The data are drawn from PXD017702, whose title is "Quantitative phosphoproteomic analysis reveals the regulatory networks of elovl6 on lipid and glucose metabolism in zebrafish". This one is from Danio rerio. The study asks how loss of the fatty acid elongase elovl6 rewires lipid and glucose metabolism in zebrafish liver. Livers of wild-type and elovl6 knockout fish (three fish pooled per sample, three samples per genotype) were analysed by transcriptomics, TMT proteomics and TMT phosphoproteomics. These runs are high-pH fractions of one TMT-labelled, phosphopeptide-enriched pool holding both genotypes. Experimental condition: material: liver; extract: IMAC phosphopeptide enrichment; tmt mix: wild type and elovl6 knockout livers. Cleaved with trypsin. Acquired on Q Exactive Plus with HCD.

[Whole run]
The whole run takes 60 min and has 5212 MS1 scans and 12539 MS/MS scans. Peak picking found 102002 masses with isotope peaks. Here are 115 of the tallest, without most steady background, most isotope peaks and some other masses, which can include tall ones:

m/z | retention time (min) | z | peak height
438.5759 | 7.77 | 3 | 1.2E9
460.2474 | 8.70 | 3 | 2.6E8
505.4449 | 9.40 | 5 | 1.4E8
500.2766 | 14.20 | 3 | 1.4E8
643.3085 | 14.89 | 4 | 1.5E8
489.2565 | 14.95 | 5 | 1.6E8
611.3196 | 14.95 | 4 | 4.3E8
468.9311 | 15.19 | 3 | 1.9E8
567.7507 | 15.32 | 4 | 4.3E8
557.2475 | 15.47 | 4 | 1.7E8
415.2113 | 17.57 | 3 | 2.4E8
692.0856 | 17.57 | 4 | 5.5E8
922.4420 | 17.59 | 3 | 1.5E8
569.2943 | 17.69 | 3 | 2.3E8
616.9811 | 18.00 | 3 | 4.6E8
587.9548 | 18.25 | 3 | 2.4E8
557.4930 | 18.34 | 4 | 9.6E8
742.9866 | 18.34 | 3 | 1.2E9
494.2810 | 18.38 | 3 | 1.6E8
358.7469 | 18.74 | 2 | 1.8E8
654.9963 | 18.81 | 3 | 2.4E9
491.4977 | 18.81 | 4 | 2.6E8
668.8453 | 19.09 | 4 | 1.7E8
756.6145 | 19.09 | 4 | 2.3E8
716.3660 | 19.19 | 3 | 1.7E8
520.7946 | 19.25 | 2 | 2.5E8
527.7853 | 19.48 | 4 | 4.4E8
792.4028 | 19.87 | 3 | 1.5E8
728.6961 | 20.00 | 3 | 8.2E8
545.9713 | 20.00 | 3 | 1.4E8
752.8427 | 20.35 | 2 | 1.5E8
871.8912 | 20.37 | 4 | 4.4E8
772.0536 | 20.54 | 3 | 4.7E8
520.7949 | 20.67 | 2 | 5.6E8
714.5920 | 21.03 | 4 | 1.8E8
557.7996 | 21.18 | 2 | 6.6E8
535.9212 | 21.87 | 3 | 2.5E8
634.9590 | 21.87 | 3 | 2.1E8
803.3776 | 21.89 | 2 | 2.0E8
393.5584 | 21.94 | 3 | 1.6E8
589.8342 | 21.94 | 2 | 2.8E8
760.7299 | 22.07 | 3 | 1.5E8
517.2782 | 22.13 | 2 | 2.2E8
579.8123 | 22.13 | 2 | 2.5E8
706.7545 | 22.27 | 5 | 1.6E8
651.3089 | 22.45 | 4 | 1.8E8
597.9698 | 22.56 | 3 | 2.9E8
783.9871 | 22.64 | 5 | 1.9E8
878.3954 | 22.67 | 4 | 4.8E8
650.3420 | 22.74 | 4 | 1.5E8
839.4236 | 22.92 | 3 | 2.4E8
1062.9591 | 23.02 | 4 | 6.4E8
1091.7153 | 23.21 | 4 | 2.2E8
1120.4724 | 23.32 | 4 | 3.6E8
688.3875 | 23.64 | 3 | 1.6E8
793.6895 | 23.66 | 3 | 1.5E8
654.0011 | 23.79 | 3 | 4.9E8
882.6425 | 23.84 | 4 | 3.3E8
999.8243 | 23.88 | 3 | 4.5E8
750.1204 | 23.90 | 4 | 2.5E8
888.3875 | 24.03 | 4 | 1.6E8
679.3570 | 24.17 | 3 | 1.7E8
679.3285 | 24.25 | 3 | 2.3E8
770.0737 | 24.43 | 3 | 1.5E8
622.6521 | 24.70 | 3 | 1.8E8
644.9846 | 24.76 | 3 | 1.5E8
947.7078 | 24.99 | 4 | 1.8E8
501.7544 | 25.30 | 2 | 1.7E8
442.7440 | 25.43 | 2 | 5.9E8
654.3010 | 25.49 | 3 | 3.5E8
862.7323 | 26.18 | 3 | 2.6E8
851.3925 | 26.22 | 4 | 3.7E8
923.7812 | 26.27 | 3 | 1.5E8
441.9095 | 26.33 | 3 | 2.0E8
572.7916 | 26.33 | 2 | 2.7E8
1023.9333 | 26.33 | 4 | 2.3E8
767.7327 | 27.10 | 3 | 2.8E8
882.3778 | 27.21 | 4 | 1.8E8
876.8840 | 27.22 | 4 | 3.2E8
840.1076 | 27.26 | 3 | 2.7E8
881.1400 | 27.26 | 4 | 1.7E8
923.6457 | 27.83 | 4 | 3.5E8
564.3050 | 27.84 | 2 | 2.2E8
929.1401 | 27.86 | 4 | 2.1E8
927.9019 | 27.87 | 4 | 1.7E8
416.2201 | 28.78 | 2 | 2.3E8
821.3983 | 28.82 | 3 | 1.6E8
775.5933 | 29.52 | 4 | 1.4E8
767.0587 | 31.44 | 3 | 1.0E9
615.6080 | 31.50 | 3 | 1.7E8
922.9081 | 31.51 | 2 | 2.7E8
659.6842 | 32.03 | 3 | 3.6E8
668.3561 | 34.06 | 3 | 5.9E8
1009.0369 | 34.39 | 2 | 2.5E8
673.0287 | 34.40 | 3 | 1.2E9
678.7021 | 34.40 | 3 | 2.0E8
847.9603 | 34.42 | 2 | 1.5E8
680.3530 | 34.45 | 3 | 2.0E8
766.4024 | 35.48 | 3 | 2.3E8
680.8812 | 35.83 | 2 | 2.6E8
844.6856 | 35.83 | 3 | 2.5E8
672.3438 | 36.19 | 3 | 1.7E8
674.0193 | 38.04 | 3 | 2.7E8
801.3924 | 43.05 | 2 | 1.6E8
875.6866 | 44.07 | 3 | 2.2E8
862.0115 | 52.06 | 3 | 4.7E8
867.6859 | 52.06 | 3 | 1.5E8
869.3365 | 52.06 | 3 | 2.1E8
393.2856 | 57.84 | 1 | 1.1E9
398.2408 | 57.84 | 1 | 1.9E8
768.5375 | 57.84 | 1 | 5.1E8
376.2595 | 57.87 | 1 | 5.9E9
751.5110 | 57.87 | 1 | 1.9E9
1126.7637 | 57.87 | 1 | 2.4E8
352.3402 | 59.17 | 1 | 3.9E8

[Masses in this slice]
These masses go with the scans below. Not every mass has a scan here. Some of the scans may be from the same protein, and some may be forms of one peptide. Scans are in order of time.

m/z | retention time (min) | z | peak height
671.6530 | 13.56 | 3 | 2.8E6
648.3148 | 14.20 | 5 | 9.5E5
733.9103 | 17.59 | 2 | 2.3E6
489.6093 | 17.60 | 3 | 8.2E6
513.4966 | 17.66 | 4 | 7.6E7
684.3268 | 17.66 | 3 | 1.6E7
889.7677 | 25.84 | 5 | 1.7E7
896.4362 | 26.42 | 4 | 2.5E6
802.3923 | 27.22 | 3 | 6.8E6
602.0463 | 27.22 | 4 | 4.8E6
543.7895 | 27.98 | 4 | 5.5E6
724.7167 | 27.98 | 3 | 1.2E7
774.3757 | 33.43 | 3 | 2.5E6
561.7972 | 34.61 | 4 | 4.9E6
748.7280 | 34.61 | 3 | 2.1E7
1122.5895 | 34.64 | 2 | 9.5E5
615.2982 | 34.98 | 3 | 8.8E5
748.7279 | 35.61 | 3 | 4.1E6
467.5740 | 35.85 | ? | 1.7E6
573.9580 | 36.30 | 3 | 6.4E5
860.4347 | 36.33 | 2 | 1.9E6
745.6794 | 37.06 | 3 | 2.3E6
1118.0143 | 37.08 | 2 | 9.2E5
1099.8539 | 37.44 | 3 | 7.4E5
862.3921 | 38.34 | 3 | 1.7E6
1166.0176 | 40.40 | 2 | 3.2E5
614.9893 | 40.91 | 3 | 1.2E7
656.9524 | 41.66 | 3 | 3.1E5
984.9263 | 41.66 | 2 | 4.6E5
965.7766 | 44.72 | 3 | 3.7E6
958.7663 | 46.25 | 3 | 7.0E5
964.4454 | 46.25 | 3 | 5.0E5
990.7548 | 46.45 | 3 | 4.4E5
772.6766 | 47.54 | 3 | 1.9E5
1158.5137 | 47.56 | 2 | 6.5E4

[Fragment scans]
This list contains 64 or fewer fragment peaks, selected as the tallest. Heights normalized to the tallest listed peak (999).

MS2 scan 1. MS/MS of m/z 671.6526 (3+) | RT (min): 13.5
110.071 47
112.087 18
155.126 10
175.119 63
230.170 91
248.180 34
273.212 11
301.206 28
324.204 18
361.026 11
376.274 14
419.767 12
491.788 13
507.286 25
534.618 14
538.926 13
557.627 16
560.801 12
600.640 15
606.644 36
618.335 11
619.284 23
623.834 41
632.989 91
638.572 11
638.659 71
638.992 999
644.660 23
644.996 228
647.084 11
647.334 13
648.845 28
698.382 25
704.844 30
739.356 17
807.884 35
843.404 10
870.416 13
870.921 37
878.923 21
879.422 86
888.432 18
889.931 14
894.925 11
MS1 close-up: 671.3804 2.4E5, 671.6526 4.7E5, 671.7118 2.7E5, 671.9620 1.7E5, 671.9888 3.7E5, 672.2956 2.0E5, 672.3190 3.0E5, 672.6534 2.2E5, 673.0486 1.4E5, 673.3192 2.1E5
Fragment annotation:
  175.119 y1
  619.284 y5
  560.801 y8++
  704.844 y10++
  301.206 b1
  739.356 y11-H3PO4++
  807.884 y12-H3PO4++
  507.286 b3-H3PO4
  648.845 b8-H3PO4++
  870.921 b12-H3PO4++
  273.212 a1
  638.992 p-H3PO4+++
  110.071 H immonium
  112.087 R-NH3 immonium
  230.170 cleaved tag
Potential peptides:
1. [+229.1629]-AHS[+79.9663]C[+57.0215]QGSK[+229.1629]PMSER [more likely than not, 80%]
2. something else [less likely, 20%]
From: NCK-interacting protein with SH3 domain (nckipsd, A0AB13A8I5), if the peptide is right

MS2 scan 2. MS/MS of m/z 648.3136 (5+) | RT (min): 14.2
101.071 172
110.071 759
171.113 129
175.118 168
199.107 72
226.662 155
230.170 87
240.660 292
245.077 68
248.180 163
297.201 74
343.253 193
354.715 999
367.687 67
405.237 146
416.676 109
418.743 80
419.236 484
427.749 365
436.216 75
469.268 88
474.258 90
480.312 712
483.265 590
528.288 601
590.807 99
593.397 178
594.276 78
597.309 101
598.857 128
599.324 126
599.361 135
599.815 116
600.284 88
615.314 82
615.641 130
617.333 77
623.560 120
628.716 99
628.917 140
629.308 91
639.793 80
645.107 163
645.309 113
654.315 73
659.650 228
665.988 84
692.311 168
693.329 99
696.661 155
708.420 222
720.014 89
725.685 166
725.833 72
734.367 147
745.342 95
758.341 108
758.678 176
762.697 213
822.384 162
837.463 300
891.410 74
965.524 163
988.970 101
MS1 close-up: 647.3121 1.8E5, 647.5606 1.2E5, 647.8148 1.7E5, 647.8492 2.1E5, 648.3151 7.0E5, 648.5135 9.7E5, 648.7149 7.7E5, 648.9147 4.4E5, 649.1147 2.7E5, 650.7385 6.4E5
Fragment annotation:
  175.118 y1
  528.288 y4
  416.676 y6++
  692.311 y16+++
  758.341 y18+++
  343.253 b1
  480.312 b2
  240.660 b2++
  593.397 b3
  297.201 b3++
  708.420 b4
  354.715 b4++
  837.463 b5
  419.236 b5++
  965.524 b6
  483.265 b6++
  597.309 y5-H3PO4
  734.367 y6-H3PO4
  367.687 y6-H3PO4++
  436.216 y7-H3PO4++
  822.384 y13-H3PO4++
  988.970 y16-H3PO4++
  474.258 b6-H2O++
  628.716 p-H3PO4^5
  171.113 int PT-CO
  199.107 int PT
  245.077 int DE
  101.071 Q immonium
  110.071 H immonium
  230.170 cleaved tag
  628.917 p-H3PO4^5 13C
  758.678 y18+++ 13C
Potential peptides:
1. [+229.1629]-LHLDEQPTPVHHQQQNHHHS[+79.9663]PQQR [almost certain, 99%]
From: Uncharacterized protein LOC777623 (zgc:154093, A0JMP3)

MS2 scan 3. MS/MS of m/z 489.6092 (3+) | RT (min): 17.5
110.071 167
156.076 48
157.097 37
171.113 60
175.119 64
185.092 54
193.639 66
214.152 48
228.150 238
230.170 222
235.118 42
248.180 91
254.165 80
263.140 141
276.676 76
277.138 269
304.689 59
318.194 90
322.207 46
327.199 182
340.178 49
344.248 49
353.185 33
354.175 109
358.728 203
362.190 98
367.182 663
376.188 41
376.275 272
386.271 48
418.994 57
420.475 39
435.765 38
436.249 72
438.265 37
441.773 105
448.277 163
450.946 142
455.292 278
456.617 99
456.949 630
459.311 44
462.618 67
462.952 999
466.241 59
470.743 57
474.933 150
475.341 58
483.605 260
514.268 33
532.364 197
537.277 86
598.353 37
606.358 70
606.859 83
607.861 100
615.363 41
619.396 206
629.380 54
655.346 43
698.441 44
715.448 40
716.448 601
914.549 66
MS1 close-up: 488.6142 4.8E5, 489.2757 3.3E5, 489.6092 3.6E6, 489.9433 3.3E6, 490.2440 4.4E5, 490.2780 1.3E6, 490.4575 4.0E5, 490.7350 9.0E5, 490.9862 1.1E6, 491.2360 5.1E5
Fragment annotation:
  376.275 y1
  475.341 y2
  532.364 y3
  619.396 y4
  716.448 y5
  358.728 y5++
  914.549 y7
  386.271 b1
  193.639 b1++
  277.138 b2++
  376.188 b4++
  698.441 y5-H2O
  455.292 b2-H3PO4
  228.150 b2-H3PO4++
  276.676 b3-H3PO4++
  327.199 b4-H3PO4++
  367.182 b4-H2O++
  456.949 p-H3PO4+++
  483.605 p-H2O+++
  157.097 int GV
  185.092 int PS
  230.170 cleaved tag
Potential peptides:
1. [+229.1629]-RS[+79.9663]PTPSGVK[+229.1629] [almost certain, 99%]
From: NCK-interacting protein with SH3 domain (nckipsd, A0AB13A8I5)

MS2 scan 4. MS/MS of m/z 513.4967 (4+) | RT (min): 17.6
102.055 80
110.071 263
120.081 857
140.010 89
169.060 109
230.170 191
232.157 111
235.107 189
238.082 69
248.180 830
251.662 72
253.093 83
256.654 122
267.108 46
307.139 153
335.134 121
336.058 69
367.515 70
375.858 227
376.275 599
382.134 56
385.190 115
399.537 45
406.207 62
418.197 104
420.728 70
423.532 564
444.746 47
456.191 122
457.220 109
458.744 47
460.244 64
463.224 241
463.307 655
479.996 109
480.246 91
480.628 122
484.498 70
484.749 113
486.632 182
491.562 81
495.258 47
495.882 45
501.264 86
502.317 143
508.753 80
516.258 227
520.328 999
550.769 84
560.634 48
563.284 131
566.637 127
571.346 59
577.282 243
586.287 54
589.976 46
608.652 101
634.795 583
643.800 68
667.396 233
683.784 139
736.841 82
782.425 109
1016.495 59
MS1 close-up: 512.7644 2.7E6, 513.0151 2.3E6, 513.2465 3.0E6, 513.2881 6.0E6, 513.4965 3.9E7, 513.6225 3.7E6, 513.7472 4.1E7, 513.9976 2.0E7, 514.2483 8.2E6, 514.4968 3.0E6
Fragment annotation:
  376.275 y1
  463.307 y2
  232.157 y2++
  520.328 y3
  667.396 y4
  782.425 y5
  460.244 y6++
  502.317 y3-H2O
  251.662 y3-H2O++
  586.287 b9-H3PO4++
  643.800 b10-H3PO4++
  683.784 b10-H2O++
  253.093 int HD
  267.108 int HE
  382.134 int EHD
  102.055 E immonium
  110.071 H immonium
  120.081 F immonium
  230.170 cleaved tag
Potential peptides:
1. [+229.1629]-EGS[+79.9663]PVSHEHDFGSK[+229.1629] [more likely than not, 80%]
2. [+229.1629]-EGSPVS[+79.9663]HEHDFGSK[+229.1629] [less likely, 10%]
The fragments leave the site open.
From: Forkhead box K1 (foxk1, Q7SYM1)

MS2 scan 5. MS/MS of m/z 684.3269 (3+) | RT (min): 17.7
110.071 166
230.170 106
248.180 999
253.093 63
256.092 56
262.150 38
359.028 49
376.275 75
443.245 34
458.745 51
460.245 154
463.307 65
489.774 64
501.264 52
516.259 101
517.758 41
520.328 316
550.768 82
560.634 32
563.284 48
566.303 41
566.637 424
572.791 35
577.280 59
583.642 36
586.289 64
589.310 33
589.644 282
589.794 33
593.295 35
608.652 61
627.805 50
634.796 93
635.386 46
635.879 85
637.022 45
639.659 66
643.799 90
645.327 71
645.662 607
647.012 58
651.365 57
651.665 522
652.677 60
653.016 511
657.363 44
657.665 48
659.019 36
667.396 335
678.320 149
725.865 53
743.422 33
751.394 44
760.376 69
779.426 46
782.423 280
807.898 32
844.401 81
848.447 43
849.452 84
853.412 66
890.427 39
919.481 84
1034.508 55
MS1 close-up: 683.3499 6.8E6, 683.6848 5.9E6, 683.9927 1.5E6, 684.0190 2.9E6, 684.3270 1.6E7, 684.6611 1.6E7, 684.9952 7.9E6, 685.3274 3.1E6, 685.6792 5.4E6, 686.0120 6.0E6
Fragment annotation:
  376.275 y1
  463.307 y2
  520.328 y3
  667.396 y4
  782.423 y5
  919.481 y6
  460.245 y6++
  593.295 y8++
  627.805 y9-H3PO4++
  725.865 y11-H3PO4++
  1034.508 b8-H3PO4
  517.758 b8-H3PO4++
  586.289 b9-H3PO4++
  643.799 b10-H3PO4++
  651.665 p-H3PO4+++
  678.320 p-H2O+++
  110.071 H immonium
  230.170 cleaved tag
Potential peptides:
1. [+229.1629]-EGSPVS[+79.9663]HEHDFGSK[+229.1629] [highly likely, 95%]
From: Forkhead box K1 (foxk1, Q7SYM1)

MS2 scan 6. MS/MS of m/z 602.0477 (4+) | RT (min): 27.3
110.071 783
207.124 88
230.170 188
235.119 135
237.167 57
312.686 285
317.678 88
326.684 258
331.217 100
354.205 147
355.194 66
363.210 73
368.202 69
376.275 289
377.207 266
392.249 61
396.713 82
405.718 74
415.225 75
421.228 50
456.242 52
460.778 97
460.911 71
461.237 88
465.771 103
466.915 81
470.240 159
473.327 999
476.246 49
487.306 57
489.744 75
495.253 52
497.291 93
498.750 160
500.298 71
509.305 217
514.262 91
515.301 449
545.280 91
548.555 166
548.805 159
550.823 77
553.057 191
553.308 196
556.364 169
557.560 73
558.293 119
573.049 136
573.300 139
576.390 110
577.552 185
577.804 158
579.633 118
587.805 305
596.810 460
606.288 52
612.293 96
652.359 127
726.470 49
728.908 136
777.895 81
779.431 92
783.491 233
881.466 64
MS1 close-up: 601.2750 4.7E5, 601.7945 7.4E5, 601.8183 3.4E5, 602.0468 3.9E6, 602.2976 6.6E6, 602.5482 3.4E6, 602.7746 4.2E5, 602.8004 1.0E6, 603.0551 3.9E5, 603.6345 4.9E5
Fragment annotation:
  376.275 y1
  473.327 y2
  237.167 y2++
  881.466 y6
  558.293 y8++
  331.217 b1
  515.301 b3
  652.359 b4
  326.684 b4++
  377.207 b5++
  405.718 b6++
  470.240 b7++
  498.750 b8++
  556.364 y3-H3PO4
  726.470 y5-H3PO4
  783.491 y6-H3PO4
  392.249 y6-H3PO4++
  460.778 y7-H3PO4++
  509.305 y8-H3PO4++
  777.895 y13-H3PO4++
  497.291 b3-H2O
  317.678 b4-H2O++
  368.202 b5-H2O++
  396.713 b6-H2O++
  461.237 b7-H2O++
  489.744 b8-H2O++
  596.810 b10-H3PO4++
  487.306 a3
  577.552 p-H3PO4++++
  207.124 int PH-CO
  235.119 int PH
  110.071 H immonium
  230.170 cleaved tag
  577.804 p-H3PO4++++ 13C
Potential peptides:
1. [+229.1629]-TPSHTGEGLT[+79.9663]PHGGLT[+79.9663]PK[+229.1629] [highly likely, 95%]
From: Cell division cycle 5-like protein isoform X1 (cdc5l, A0AC58HMF3)

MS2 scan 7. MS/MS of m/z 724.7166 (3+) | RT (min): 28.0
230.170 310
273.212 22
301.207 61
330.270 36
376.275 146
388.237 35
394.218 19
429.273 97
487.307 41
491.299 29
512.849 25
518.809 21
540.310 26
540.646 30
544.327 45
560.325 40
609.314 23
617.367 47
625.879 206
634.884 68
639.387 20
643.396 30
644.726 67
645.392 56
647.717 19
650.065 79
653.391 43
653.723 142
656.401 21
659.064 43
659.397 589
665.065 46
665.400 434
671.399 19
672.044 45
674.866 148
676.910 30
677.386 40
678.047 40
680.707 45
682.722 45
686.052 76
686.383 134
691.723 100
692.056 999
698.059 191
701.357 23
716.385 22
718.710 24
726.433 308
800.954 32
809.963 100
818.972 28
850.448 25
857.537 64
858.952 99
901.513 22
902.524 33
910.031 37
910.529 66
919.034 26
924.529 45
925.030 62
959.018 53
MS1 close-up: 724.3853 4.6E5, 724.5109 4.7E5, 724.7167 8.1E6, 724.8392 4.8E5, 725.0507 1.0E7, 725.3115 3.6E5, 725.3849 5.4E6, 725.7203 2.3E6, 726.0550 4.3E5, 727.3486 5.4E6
Fragment annotation:
  376.275 y1
  491.299 y2
  857.537 y5
  429.273 y5++
  674.866 y9++
  301.207 b1
  388.237 b2
  487.307 b3
  544.327 b4
  643.396 b5
  625.879 y9-H3PO4++
  716.385 y10-H3PO4++
  726.433 b6-H3PO4
  518.809 b9-H3PO4++
  609.314 b10-H3PO4++
  273.212 a1
  692.056 p-H3PO4+++
  718.710 p-H2O+++
  230.170 cleaved tag
Potential peptides:
1. [+229.1629]-ASVGVT[+79.9663]PGRT[+79.9663]PLRDK[+229.1629] [almost certain, 99%]
From: Cell division cycle 5-like protein isoform X1 (cdc5l, A0AC58HMF3)

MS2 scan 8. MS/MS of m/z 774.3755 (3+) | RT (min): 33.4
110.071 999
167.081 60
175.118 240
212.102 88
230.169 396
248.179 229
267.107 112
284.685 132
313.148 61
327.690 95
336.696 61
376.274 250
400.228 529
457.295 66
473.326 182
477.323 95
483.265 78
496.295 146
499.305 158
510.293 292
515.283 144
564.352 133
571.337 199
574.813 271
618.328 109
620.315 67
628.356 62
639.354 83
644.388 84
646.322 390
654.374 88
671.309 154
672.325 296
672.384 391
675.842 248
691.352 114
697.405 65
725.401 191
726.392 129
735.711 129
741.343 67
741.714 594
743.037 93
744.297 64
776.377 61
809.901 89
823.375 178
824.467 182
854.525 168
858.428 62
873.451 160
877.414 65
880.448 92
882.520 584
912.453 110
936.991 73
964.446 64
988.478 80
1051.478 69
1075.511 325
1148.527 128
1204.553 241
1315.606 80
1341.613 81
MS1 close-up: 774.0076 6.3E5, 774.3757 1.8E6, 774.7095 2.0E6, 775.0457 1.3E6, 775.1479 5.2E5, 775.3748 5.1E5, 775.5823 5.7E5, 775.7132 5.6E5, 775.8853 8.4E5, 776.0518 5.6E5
Fragment annotation:
  175.118 y1
  400.228 y3
  457.295 b3
  571.337 b4
  672.384 b5
  882.520 b7
  510.293 b8++
  574.813 b9++
  618.328 b10++
  675.842 b11++
  483.265 y4-H3PO4
  639.354 y6-H3PO4
  726.392 y7-H3PO4
  873.451 y8-H3PO4
  988.478 y9-H3PO4
  1075.511 y10-H3PO4
  1204.553 y11-H3PO4
  1341.613 y12-H3PO4
  671.309 y12-H3PO4++
  776.377 y14-H3PO4++
  654.374 b5-H2O
  912.453 b16-H3PO4++
  644.388 a5
  854.525 a7
  741.714 p-H3PO4+++
  267.107 int HE
  313.148 int NTP
  110.071 H immonium
  230.169 cleaved tag
Potential peptides:
1. [+229.1629]-GGLNTPLHESDFSGVT[+79.9663]PQR [almost certain, 98%]
From: Cell division cycle 5-like protein isoform X1 (cdc5l, A0AC58HMF3)

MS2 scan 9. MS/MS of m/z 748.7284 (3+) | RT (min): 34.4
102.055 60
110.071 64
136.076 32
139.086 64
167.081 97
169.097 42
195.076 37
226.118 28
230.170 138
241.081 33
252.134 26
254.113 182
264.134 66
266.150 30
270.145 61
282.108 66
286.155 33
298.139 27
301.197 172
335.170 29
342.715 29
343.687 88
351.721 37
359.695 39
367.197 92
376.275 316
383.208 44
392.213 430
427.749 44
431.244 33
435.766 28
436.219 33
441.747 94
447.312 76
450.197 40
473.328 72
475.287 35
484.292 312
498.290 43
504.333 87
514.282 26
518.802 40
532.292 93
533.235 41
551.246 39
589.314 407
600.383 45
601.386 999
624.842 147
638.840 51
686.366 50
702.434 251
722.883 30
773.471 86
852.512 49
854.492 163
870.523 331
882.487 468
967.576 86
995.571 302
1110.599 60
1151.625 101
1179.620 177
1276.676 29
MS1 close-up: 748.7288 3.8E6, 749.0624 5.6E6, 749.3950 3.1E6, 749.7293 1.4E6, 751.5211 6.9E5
Fragment annotation:
  376.275 y1
  504.333 y2
  601.386 y3
  301.197 y3++
  702.434 y4
  351.721 y4++
  773.471 y5
  870.523 y6
  435.766 y6++
  967.576 y7
  484.292 y7++
  431.244 b3
  532.292 b4
  589.314 b5
  686.366 b6
  882.487 b8
  995.571 b9
  1110.599 b10
  342.715 y4-H2O++
  852.512 y6-H2O
  475.287 y7-H2O++
  518.802 y8-H3PO4++
  1151.625 y9-H3PO4
  514.282 b4-H2O
  1179.620 b11-H3PO4
  1276.676 b12-H3PO4
  854.492 a8
  169.097 int PA
  226.118 int PQ
  252.134 int GPP
  266.150 int PPA
  270.145 int PAT
  367.197 int PPAT
  230.170 cleaved tag
Potential peptides:
1. [+229.1629]-GGSTGPPVLDS[+79.9663]PPATPQK[+229.1629] [almost certain, 99%]
From: Alpha-1-syntrophin (snta1, A0AC58JWS6)

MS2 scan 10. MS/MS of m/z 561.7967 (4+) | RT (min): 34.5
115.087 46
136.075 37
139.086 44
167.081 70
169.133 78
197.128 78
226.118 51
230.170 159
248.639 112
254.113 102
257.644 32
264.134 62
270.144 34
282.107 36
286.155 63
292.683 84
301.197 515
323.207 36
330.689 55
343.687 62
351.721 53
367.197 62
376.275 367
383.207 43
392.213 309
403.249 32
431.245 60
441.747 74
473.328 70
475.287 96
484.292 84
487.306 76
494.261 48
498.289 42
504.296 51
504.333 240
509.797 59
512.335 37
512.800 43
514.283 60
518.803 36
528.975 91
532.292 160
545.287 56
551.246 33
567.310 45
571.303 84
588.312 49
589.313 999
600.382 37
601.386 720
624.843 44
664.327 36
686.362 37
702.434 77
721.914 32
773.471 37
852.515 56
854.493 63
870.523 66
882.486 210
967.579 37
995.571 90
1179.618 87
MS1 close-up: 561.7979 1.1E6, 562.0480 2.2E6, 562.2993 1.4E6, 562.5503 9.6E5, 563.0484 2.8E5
Same neutral mass as scan 9, in a different charge state and at about the same time. The peaks in common include scan 9's y3, y3++, y4, y4++, y5, y6, y7 and y7++.
Fragment annotation:
  376.275 y1
  504.333 y2
  601.386 y3
  301.197 y3++
  702.434 y4
  351.721 y4++
  773.471 y5
  870.523 y6
  967.579 y7
  484.292 y7++
  431.245 b3
  532.292 b4
  589.313 b5
  686.362 b6
  882.486 b8
  995.571 b9
  487.306 y2-NH3
  292.683 y3-NH3++
  852.515 y6-H2O
  475.287 y7-H2O++
  518.803 y8-H3PO4++
  514.283 b4-H2O
  571.303 b5-H2O
  1179.618 b11-H3PO4
  403.249 a3
  504.296 a4
  854.493 a8
  169.133 int PV-CO
  197.128 int PV
  226.118 int PQ
  270.144 int PAT
  367.197 int PPAT
  230.170 cleaved tag
Potential peptides:
1. [+229.1629]-GGSTGPPVLDS[+79.9663]PPATPQK[+229.1629] [almost certain, 99%]
From: Alpha-1-syntrophin (snta1, A0AC58JWS6)

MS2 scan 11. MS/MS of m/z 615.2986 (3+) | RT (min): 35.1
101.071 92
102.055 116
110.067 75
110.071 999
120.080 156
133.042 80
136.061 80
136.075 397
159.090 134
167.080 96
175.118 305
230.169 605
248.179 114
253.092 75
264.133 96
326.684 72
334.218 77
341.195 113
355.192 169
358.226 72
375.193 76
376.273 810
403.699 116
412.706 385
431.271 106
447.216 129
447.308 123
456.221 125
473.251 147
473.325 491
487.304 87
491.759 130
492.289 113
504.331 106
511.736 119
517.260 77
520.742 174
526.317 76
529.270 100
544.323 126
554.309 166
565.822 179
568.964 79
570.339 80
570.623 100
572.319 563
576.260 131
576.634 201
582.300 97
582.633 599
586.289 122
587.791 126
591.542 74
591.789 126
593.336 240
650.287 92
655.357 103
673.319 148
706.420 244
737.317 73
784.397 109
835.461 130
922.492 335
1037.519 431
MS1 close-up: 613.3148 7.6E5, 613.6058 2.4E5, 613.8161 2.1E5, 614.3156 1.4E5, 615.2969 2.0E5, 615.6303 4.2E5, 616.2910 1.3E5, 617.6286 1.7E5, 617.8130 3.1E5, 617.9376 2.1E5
Fragment annotation:
  175.118 y1
  492.289 y4
  593.336 y5
  706.420 y6
  835.461 y7
  922.492 y8
  1037.519 y9
  587.791 y10++
  473.251 b3-H3PO4
  572.319 b4-H3PO4
  355.192 b5-H3PO4++
  412.706 b6-H3PO4++
  456.221 b7-H3PO4++
  520.742 b8-H3PO4++
  582.633 p-H3PO4+++
  253.092 int HD
  102.055 E immonium
  110.071 H immonium
  120.080 F immonium
  230.169 cleaved tag
Potential peptides:
1. [+229.1629]-S[+79.9663]SSVHDSELTFGLR [about even, 45%]
2. [+229.1629]-SS[+79.9663]SVHDSELTFGLR [less likely, 30%]
3. [+229.1629]-SSS[+79.9663]VHDSELTFGLR [less likely, 25%]
The fragments leave the site open.
From: Alpha-1-syntrophin (snta1, A0AC58JWS6)

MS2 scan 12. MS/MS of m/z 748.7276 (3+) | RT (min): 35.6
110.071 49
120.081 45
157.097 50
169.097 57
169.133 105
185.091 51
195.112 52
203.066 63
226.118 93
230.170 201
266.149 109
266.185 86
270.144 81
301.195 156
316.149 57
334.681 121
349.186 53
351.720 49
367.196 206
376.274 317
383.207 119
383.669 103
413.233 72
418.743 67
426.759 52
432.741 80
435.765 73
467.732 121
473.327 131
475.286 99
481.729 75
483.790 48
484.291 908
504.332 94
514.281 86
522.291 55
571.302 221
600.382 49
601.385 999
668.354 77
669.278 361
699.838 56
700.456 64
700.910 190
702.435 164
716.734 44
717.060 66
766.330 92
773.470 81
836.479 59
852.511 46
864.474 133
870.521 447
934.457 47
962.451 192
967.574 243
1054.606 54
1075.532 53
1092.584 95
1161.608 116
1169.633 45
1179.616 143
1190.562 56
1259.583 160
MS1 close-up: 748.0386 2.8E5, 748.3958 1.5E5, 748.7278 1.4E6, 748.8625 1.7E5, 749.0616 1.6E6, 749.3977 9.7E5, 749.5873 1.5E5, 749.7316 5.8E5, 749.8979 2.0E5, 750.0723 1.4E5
The same precursor as scan 9. A modification may sit on another residue here, which would move the fragments between the two sites. Shared peaks include that scan's y3++, y4, y4++, y5, y6, y6++, y7 and y7++.
Fragment annotation:
  376.274 y1
  504.332 y2
  601.385 y3
  301.195 y3++
  702.435 y4
  351.720 y4++
  773.470 y5
  870.521 y6
  435.765 y6++
  967.574 y7
  484.291 y7++
  1054.606 y8
  1169.633 y9
  669.278 b5
  766.330 b6
  962.451 b8
  1075.532 b9
  1190.562 b10
  852.511 y6-H2O
  426.759 y6-H2O++
  475.286 y7-H2O++
  413.233 b3-H3PO4
  514.281 b4-H3PO4
  571.302 b5-H3PO4
  668.354 b6-H3PO4
  864.474 b8-H3PO4
  1092.584 b10-H3PO4
  1179.616 b11-H3PO4
  1259.583 b11-H2O
  934.457 a8
  157.097 int SP-CO
  169.097 int PA
  185.091 int SP
  195.112 int PP
  203.066 int DS
  226.118 int PQ
  266.149 int PPA
  270.144 int PAT
  316.149 int LDS
  367.196 int PPAT
  522.291 int PPVLD
  230.170 cleaved tag
Potential peptides:
1. [+229.1629]-GGS[+79.9663]TGPPVLDSPPATPQK[+229.1629] [highly likely, 90%]
2. [+229.1629]-GGST[+79.9663]GPPVLDSPPATPQK[+229.1629] [less likely, 10%]
The fragments leave the site open.
From: Alpha-1-syntrophin (snta1, A0AC58JWS6)

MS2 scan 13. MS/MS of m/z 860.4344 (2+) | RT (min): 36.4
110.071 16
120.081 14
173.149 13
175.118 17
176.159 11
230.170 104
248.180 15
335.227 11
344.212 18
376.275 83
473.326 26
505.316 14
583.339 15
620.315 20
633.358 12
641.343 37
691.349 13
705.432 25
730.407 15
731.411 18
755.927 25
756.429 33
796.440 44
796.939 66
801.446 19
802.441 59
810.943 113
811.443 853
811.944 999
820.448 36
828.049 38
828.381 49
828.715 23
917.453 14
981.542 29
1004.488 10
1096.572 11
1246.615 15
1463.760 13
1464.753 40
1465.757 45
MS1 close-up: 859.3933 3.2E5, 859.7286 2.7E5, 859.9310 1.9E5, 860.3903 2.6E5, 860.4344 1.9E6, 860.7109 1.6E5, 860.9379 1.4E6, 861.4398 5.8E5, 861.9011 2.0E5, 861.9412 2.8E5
Fragment annotation:
  376.275 y1
  505.316 y2
  705.432 y4
  981.542 y6
  1096.572 y7
  755.927 y9++
  641.343 b4-H3PO4
  917.453 b6-H3PO4
  1004.488 b7-H3PO4
  1246.615 b9-H3PO4
  811.443 p-H3PO4++
  120.081 F immonium
  230.170 cleaved tag
  756.429 y9++ 13C
  811.944 p-H3PO4++ 13C
Potential peptides:
1. [+42.0106]-S[+79.9663]GK[+229.1629]DFESLEK[+229.1629] [almost certain, 99%]
From: Beta-ureidopropionase (upb1, Q7T395)

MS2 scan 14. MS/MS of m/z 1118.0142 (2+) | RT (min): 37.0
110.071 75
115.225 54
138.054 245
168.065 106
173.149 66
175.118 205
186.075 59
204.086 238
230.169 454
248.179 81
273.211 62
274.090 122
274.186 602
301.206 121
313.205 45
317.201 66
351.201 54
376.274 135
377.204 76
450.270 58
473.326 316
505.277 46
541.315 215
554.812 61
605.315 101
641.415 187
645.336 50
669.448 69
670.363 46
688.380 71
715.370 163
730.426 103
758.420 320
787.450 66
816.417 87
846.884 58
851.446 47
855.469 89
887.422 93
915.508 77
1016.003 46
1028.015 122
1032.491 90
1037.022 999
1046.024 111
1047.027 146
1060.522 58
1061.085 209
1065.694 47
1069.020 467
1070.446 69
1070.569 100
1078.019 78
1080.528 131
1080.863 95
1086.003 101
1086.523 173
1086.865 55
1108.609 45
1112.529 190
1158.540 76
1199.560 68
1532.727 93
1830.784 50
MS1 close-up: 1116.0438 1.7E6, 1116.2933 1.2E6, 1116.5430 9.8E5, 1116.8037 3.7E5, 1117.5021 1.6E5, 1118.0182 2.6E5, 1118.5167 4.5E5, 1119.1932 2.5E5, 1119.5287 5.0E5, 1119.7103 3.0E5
Fragment annotation:
  175.118 y1
  274.186 y2
  715.370 y6
  816.417 y7
  1032.491 y9
  377.204 b1
  605.315 b3
  851.446 b5
  1158.540 y11-H3PO4
  1532.727 y14-H3PO4
  541.315 b3-CH4SO
  688.380 b4-CH4SO
  787.450 b5-CH4SO
  915.508 b6-CH4SO
  1069.020 p-H3PO4++
  1086.003 p-CH4SO++
  230.169 cleaved tag
Potential peptides:
1. [+229.1629]-M[+15.9949]LDFVQGS[+79.9663]SETPQTDVR [highly likely, 95%]
2. [+229.1629]-M[+15.9949]LDFVQGSS[+79.9663]ETPQTDVR [less likely, 5%]
The fragments leave the site open.
From: Neutral alpha-glucosidase AB (ganabb, F1Q6Z9)

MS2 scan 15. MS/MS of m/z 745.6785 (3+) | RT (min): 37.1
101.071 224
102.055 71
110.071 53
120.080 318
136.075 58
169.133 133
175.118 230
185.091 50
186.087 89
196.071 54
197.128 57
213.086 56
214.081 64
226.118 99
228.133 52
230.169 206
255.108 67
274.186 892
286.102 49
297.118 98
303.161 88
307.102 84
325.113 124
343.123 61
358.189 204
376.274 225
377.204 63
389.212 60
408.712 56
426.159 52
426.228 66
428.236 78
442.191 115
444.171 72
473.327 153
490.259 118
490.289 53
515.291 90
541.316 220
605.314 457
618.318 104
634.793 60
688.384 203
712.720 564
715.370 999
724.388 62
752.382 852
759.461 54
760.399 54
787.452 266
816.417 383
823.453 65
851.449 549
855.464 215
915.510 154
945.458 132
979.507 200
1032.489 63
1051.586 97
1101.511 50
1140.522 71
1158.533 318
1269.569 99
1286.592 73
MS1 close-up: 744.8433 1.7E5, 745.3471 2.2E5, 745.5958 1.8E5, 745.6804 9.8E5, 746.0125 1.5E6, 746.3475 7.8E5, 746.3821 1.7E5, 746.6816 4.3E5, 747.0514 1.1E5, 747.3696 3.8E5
The same neutral mass as scan 14, at another charge and at about the same time. Shared peaks include scan 14's b1, b3, b5, y1, y2, y6, y7 and y9.
Fragment annotation:
  175.118 y1
  274.186 y2
  389.212 y3
  490.259 y4
  618.318 y5
  715.370 y6
  358.189 y6++
  816.417 y7
  408.712 y7++
  945.458 y8
  1032.489 y9
  377.204 b1
  490.289 b2
  605.314 b3
  752.382 b4
  851.449 b5
  979.507 b6
  1101.511 y10-H3PO4
  1158.533 y11-H3PO4
  1286.592 y12-H3PO4
  541.316 b3-CH4SO
  688.384 b4-CH4SO
  787.452 b5-CH4SO
  915.510 b6-CH4SO
  724.388 a4
  823.453 a5
  186.087 int QG
  226.118 int PQ
  228.133 int VQ
  442.191 int PQTD
  101.071 Q immonium
  102.055 E immonium
  120.080 F immonium
  230.169 cleaved tag
Potential peptides:
1. [+229.1629]-M[+15.9949]LDFVQGS[+79.9663]SETPQTDVR [highly likely, 90%]
2. [+229.1629]-M[+15.9949]LDFVQGSS[+79.9663]ETPQTDVR [less likely, 5%]
The fragments leave the site open.
From: Neutral alpha-glucosidase AB (ganabb, F1Q6Z9)

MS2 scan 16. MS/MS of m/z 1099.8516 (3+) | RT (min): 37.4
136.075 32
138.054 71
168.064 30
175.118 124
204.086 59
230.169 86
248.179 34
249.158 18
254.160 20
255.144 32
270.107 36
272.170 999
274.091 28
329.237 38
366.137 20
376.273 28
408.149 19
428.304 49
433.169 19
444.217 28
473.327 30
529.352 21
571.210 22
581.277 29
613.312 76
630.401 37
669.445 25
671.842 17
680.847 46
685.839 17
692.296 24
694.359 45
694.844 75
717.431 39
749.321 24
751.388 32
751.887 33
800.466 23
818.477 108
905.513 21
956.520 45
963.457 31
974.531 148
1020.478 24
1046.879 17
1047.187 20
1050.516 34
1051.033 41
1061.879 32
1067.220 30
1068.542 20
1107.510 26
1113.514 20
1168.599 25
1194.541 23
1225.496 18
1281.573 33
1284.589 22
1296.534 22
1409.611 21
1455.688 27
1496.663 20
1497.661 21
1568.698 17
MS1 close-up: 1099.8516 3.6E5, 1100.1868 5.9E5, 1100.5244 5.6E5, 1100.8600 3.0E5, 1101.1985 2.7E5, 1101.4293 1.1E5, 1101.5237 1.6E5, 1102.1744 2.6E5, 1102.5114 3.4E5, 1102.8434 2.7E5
Fragment annotation:
  175.118 y1
  272.170 y2
  444.217 y4
  581.277 y5
  694.359 y6
  963.457 y9
  1020.478 y10
  1107.510 y11
  1194.541 y12
  1281.573 y13
  1496.663 y15
  1113.514 y22++
  329.237 b1
  428.304 b2
  529.352 b3
  630.401 b4
  717.431 b5
  818.477 b6
  905.513 b7
  1284.589 b10
  254.160 y2-H2O
  255.144 y2-NH3
  800.466 b6-H2O
  974.531 b8-H3PO4
  270.107 int PN[+0.9840]G
  433.169 int PN[+0.9840]GY
  136.075 Y immonium
  230.169 cleaved tag
  1497.661 y15 13C
Potential peptides:
1. [+229.1629]-VVTTSTSS[+79.9663]PN[+0.9840]GYILANTSSSGPGDLHGDPR [more likely than not, 80%]
2. [+229.1629]-VVTTSTSS[+79.9663]PNGYILAN[+0.9840]TSSSGPGDLHGDPR [less likely, 5%]
From: Forkhead box K1 (foxk1, Q7SYM1)

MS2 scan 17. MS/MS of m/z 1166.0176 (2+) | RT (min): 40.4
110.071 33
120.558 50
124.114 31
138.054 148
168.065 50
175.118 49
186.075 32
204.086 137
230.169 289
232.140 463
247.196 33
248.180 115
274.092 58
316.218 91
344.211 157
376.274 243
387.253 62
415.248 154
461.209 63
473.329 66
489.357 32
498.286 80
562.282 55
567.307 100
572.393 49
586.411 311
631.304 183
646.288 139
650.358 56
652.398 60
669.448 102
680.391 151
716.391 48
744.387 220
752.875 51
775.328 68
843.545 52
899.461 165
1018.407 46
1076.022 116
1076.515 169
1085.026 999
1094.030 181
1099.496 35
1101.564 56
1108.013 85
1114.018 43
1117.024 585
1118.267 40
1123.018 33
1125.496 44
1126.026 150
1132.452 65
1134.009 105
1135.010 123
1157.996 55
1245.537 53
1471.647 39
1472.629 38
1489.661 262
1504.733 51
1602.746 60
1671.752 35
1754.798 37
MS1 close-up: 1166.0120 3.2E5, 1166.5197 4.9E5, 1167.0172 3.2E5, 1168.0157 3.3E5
Fragment annotation:
  175.118 y1
  232.140 y2
  461.209 y5
  646.288 y7
  775.328 y8
  1018.407 y10
  1132.452 y11
  1245.537 y12
  1489.661 y14
  1602.746 y15
  344.211 b1
  415.248 b2
  562.282 b3
  1471.647 y14-H2O
  1472.629 y14-NH3
  1671.752 y16-H3PO4
  498.286 b3-CH4SO
  631.304 b4-H3PO4
  744.387 b5-H3PO4
  316.218 a1
  387.253 a2
  1117.024 p-H3PO4++
  1134.009 p-CH4SO++
  230.169 cleaved tag
Potential peptides:
1. [+229.1629]-NAM[+15.9949]S[+79.9663]LPFLNNEEGQGGDGR [almost certain, 99%]
From: Cdc42 effector protein 4a isoform X1 (cdc42ep4a, A0AC58IL30)

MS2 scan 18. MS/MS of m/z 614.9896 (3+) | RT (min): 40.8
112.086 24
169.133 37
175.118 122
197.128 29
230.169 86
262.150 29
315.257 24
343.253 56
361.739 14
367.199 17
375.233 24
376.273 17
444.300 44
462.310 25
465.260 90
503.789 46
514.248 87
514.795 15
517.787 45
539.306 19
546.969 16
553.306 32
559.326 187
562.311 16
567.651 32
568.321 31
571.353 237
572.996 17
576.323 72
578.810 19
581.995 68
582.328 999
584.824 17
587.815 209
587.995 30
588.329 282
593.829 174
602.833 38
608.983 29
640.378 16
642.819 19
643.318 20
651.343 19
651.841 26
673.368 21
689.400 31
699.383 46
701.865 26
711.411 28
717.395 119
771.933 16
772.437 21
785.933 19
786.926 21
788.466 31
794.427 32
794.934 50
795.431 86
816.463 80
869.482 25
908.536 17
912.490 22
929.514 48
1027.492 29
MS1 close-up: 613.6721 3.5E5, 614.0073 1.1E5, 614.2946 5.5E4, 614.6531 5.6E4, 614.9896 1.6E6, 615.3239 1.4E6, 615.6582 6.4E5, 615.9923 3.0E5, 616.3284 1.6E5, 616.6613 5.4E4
Fragment annotation: none
Potential peptides: not identified

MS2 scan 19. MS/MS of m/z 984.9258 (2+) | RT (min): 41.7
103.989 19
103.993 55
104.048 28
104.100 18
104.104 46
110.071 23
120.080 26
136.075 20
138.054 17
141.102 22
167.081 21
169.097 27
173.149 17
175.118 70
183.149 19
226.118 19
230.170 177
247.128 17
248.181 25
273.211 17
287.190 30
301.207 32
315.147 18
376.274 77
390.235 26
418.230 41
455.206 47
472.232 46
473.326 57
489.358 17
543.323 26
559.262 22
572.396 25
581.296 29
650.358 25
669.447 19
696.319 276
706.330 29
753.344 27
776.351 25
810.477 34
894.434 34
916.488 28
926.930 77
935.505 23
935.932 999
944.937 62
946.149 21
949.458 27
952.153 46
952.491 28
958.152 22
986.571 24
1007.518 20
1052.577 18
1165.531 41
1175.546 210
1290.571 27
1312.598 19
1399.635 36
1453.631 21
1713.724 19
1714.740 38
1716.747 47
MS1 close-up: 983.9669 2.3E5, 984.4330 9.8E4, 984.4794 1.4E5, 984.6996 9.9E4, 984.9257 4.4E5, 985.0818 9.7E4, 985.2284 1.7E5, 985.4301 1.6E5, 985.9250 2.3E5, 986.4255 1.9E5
Fragment annotation:
  175.118 y1
  287.190 b1
  418.230 b2
  581.296 b3
  696.319 b4
  753.344 b5
  949.458 b7
  1165.531 b9
  1312.598 b10
  1399.635 b11
  472.232 y4-H3PO4
  559.262 y5-H3PO4
  706.330 y6-H3PO4
  1175.546 y11-H3PO4
  1290.571 y12-H3PO4
  1453.631 y13-H3PO4
  390.235 a2
  935.932 p-H3PO4++
  120.080 F immonium
  136.075 Y immonium
  230.170 cleaved tag
Potential peptides:
1. [+229.1629]-GMYDGPVSEFSPMS[+79.9663]R [highly likely, 95%]
From: Dihydropyrimidinase-related protein 3 (dpysl3, Q52PJ5)

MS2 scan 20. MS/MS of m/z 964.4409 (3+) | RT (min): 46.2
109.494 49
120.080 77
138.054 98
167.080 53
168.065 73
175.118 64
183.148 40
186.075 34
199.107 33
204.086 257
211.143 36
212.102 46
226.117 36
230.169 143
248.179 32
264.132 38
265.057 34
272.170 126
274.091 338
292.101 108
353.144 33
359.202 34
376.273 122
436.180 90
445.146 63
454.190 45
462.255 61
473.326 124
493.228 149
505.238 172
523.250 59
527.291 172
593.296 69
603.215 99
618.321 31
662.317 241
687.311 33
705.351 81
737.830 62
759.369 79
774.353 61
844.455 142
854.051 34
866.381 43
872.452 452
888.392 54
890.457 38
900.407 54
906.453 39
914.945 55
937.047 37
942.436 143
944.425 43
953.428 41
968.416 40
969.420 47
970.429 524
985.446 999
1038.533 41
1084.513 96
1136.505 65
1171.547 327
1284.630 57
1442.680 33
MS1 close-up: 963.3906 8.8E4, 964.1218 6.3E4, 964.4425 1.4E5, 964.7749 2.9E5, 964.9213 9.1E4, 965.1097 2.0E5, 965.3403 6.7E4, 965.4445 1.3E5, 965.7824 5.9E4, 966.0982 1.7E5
Fragment annotation:
  175.118 y1
  272.170 y2
  359.202 y3
  527.291 y5
  774.353 y7
  888.392 y8
  985.446 y9
  493.228 y9++
  1084.513 y10
  1171.547 y11
  1284.630 y12
  462.255 b2
  593.296 b3
  970.429 b6
  968.416 y9-NH3
  662.317 b4-H3PO4
  759.369 b5-H3PO4
  872.452 b6-H3PO4
  1136.505 b8-H3PO4
  942.436 a6
  183.148 int PL-CO
  211.143 int PL
  212.102 int PN
  265.057 int S[+79.9663]P
  230.169 cleaved tag
  969.420 y9-NH3 13C
Potential peptides:
1. [+229.1629]-TMMS[+79.9663]PLPS[+79.9663]P[+15.9949]TGTISVPNSC[+57.0215]PASPR selected as M+1 [highly likely, 95%]
2. [+229.1629]-TMMS[+79.9663]PLP[+15.9949]S[+79.9663]PTGTISVPNSC[+57.0215]PASPR selected as M+1 [less likely, 5%]
The fragments leave the site open.
From: Forkhead box K1 (foxk1, Q7SYM1)

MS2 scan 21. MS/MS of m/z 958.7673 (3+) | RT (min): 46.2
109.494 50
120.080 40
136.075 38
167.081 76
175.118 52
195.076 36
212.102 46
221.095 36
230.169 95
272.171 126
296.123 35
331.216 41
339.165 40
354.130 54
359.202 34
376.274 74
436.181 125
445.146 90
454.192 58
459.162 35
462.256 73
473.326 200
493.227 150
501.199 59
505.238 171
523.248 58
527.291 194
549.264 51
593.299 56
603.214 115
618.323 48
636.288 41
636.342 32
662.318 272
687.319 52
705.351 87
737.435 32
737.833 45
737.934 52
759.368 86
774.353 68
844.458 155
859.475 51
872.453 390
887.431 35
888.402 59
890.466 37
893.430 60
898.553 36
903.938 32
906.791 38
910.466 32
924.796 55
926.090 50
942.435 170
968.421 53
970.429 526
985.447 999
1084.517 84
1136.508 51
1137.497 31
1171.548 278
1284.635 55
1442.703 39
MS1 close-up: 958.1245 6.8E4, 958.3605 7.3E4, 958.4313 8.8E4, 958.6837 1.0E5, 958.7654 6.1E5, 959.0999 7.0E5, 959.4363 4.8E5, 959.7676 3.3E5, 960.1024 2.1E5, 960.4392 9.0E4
Fragment annotation:
  175.118 y1
  272.171 y2
  359.202 y3
  527.291 y5
  687.319 y6
  774.353 y7
  888.402 y8
  985.447 y9
  493.227 y9++
  1084.517 y10
  1171.548 y11
  1284.635 y12
  1442.703 y14
  331.216 b1
  462.256 b2
  593.299 b3
  970.429 b6
  968.421 y9-NH3
  903.938 y18-H3PO4++
  662.318 b4-H3PO4
  759.368 b5-H3PO4
  872.453 b6-H3PO4
  1136.508 b8-H3PO4
  942.435 a6
  212.102 int PN
  459.162 int PNSC[+57.0215]
  230.169 cleaved tag
Potential peptides:
1. [+229.1629]-TMMS[+79.9663]PLPS[+79.9663]PTGTISVPNSC[+57.0215]PASPR [highly likely, 95%]
From: Forkhead box K1 (foxk1, Q7SYM1)

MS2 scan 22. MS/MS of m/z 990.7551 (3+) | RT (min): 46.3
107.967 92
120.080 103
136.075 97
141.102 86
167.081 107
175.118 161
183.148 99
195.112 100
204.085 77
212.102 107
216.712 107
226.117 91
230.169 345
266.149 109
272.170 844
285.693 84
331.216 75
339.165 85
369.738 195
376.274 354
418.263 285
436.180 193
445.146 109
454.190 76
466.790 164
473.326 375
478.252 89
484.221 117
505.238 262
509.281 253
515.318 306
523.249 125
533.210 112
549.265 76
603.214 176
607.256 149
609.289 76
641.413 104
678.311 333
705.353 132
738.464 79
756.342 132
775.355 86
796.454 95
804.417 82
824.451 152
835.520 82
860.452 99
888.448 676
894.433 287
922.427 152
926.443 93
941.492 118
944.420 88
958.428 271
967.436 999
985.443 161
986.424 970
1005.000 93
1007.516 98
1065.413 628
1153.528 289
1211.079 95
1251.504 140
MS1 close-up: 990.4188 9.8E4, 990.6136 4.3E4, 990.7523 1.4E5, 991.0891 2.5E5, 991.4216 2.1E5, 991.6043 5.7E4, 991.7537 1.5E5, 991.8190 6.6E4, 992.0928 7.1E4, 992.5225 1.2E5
Compared with scan 21, the neutral mass is about 95.96 Da heavier. The peaks in common include that scan's b1, y1 and y2.
Fragment annotation:
  175.118 y1
  272.170 y2
  607.256 y5
  1065.413 y9
  533.210 y9++
  1251.504 y11
  331.216 b1
  478.252 b2
  609.289 b3
  986.424 b6
  509.281 y5-H3PO4
  756.342 y7-H3PO4
  967.436 y9-H3PO4
  484.221 y9-H3PO4++
  1153.528 y11-H3PO4
  678.311 b4-H3PO4
  888.448 b6-H3PO4
  922.427 b6-CH4SO
  958.428 a6
  212.102 int PN
  230.169 cleaved tag
Potential peptides:
1. [+229.1629]-TM[+15.9949]MS[+79.9663]PLPS[+79.9663]PTGTISVPNSC[+57.0215]PAS[+79.9663]PR [more likely than not, 70%]
2. [+229.1629]-TMM[+15.9949]S[+79.9663]PLPS[+79.9663]PTGTISVPNSC[+57.0215]PAS[+79.9663]PR [less likely, 10%]
3. [+229.1629]-TM[+15.9949]MS[+79.9663]PLPSPT[+79.9663]GTISVPNSC[+57.0215]PAS[+79.9663]PR [less likely, 10%]
4. [+229.1629]-TM[+15.9949]MS[+79.9663]PLPSPTGT[+79.9663]ISVPNSC[+57.0215]PAS[+79.9663]PR [less likely, 5%]
The fragments leave the site open.
From: Forkhead box K1 (foxk1, Q7SYM1)

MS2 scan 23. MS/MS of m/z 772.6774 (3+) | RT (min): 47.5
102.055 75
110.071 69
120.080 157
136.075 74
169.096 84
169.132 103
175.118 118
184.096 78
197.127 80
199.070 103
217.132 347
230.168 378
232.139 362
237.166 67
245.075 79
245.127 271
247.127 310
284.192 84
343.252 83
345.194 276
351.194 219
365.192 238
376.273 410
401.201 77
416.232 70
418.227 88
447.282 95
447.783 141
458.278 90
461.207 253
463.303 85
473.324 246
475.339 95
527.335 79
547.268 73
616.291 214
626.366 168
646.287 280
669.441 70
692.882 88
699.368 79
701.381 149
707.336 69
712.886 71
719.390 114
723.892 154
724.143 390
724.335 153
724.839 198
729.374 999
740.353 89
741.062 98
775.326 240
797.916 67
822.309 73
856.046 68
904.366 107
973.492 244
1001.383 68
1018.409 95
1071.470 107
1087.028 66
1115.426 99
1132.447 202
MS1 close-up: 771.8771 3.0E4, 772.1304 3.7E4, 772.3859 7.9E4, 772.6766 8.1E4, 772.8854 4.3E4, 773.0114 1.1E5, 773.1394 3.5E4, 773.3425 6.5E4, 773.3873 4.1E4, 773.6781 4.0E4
Relative to scan 17, this peptide measures about 15.01 Da lighter. Recurring here: that scan's y1, y2, y5, y7, y8, y10 and y11. Moved by the same mass: that scan's b3 to 547.268.
Fragment annotation:
  175.118 y1
  232.139 y2
  461.207 y5
  646.287 y7
  775.326 y8
  904.366 y9
  1018.409 y10
  1132.447 y11
  345.194 b1
  416.232 b2
  547.268 b3
  1071.470 b7
  1001.383 y10-NH3
  1115.426 y11-NH3
  616.291 b4-H3PO4
  729.374 b5-H3PO4
  973.492 b7-H3PO4
  102.055 E immonium
  120.080 F immonium
  230.168 cleaved tag
Potential peptides:
1. [+229.1629]-N[+0.9840]AMS[+79.9663]LPFLNNEEGQGGDGR [highly likely, 90%]
From: Cdc42 effector protein 4a isoform X1 (cdc42ep4a, A0AC58IL30)

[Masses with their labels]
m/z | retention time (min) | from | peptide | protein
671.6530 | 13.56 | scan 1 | [+229.1629]-AHS[+79.9663]C[+57.0215]QGSK[+229.1629]PMSER (uncertain) | nckipsd, if the peptide is right
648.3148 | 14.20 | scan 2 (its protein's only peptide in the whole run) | [+229.1629]-LHLDEQPTPVHHQQQNHHHS[+79.9663]PQQR | Uncharacterized protein LOC777623 (A0JMP3) (rests on one peptide)
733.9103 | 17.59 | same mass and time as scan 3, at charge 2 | [+229.1629]-RS[+79.9663]PTPSGVK[+229.1629] | nckipsd
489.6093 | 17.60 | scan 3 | [+229.1629]-RS[+79.9663]PTPSGVK[+229.1629] | nckipsd
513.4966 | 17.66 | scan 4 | [+229.1629]-EGS[+79.9663]PVSHEHDFGSK[+229.1629] (site uncertain) | foxk1
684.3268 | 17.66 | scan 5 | [+229.1629]-EGSPVS[+79.9663]HEHDFGSK[+229.1629] | foxk1
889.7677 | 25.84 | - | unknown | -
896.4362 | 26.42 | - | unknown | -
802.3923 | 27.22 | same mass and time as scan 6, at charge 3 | [+229.1629]-TPSHTGEGLT[+79.9663]PHGGLT[+79.9663]PK[+229.1629] | cdc5l
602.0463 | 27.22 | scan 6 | [+229.1629]-TPSHTGEGLT[+79.9663]PHGGLT[+79.9663]PK[+229.1629] | cdc5l
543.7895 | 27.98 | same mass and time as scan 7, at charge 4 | [+229.1629]-ASVGVT[+79.9663]PGRT[+79.9663]PLRDK[+229.1629] | cdc5l
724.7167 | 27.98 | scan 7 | [+229.1629]-ASVGVT[+79.9663]PGRT[+79.9663]PLRDK[+229.1629] | cdc5l
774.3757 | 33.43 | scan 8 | [+229.1629]-GGLNTPLHESDFSGVT[+79.9663]PQR | cdc5l
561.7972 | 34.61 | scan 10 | [+229.1629]-GGSTGPPVLDS[+79.9663]PPATPQK[+229.1629] | snta1
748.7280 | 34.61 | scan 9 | [+229.1629]-GGSTGPPVLDS[+79.9663]PPATPQK[+229.1629] | snta1
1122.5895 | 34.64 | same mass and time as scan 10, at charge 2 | [+229.1629]-GGSTGPPVLDS[+79.9663]PPATPQK[+229.1629] | snta1
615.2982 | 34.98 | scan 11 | [+229.1629]-S[+79.9663]SSVHDSELTFGLR (site uncertain) | snta1
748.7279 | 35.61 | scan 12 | [+229.1629]-GGS[+79.9663]TGPPVLDSPPATPQK[+229.1629] (site uncertain) | snta1
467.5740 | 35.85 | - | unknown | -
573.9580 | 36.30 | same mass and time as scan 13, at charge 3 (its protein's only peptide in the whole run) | [+42.0106]-S[+79.9663]GK[+229.1629]DFESLEK[+229.1629] | upb1 (rests on one peptide)
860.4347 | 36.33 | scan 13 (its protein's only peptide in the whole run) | [+42.0106]-S[+79.9663]GK[+229.1629]DFESLEK[+229.1629] | upb1 (rests on one peptide)
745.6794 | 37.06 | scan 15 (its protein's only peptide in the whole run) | [+229.1629]-M[+15.9949]LDFVQGS[+79.9663]SETPQTDVR (site uncertain) | ganabb (rests on one peptide)
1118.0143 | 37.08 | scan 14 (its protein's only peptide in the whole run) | [+229.1629]-M[+15.9949]LDFVQGS[+79.9663]SETPQTDVR (site uncertain) | ganabb (rests on one peptide)
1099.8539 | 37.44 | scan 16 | [+229.1629]-VVTTSTSS[+79.9663]PN[+0.9840]GYILANTSSSGPGDLHGDPR (uncertain) | foxk1
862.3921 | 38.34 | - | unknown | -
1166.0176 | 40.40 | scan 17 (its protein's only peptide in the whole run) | [+229.1629]-NAM[+15.9949]S[+79.9663]LPFLNNEEGQGGDGR | cdc42ep4a (rests on one peptide)
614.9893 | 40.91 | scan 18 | unknown | -
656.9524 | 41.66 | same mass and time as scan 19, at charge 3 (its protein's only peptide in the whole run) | [+229.1629]-GMYDGPVSEFSPMS[+79.9663]R | dpysl3 (rests on one peptide)
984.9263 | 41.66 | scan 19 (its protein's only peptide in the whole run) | [+229.1629]-GMYDGPVSEFSPMS[+79.9663]R | dpysl3 (rests on one peptide)
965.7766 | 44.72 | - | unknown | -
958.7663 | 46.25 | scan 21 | [+229.1629]-TMMS[+79.9663]PLPS[+79.9663]PTGTISVPNSC[+57.0215]PASPR | foxk1
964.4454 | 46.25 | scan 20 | [+229.1629]-TMMS[+79.9663]PLPS[+79.9663]P[+15.9949]TGTISVPNSC[+57.0215]PASPR selected as M+1 (site uncertain) | foxk1
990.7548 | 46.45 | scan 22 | [+229.1629]-TM[+15.9949]MS[+79.9663]PLPS[+79.9663]PTGTISVPNSC[+57.0215]PAS[+79.9663]PR (site uncertain) | foxk1
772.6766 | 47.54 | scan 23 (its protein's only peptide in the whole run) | [+229.1629]-N[+0.9840]AMS[+79.9663]LPFLNNEEGQGGDGR | cdc42ep4a (rests on one peptide)
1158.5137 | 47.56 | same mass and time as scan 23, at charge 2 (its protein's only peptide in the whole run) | [+229.1629]-N[+0.9840]AMS[+79.9663]LPFLNNEEGQGGDGR | cdc42ep4a (rests on one peptide)

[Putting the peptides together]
- Scans 4, 5, 16, 20, 21 and 22: 3 peptides of Forkhead box K1 (foxk1, Q7SYM1). These scans cover residues 189-212, 396-409 and 479-508 of its 639 residues.
- Scans 6, 7 and 8: 3 peptides of Cell division cycle 5-like protein isoform X1 (cdc5l, A0AC58HMF3). These scans cover residues 381-399 and 415-447 of its 852 residues.
- Scans 9, 10, 11 and 12: 2 peptides of Alpha-1-syntrophin (snta1, A0AC58JWS6). These scans cover residues 169-186 and 330-343 of its 479 residues.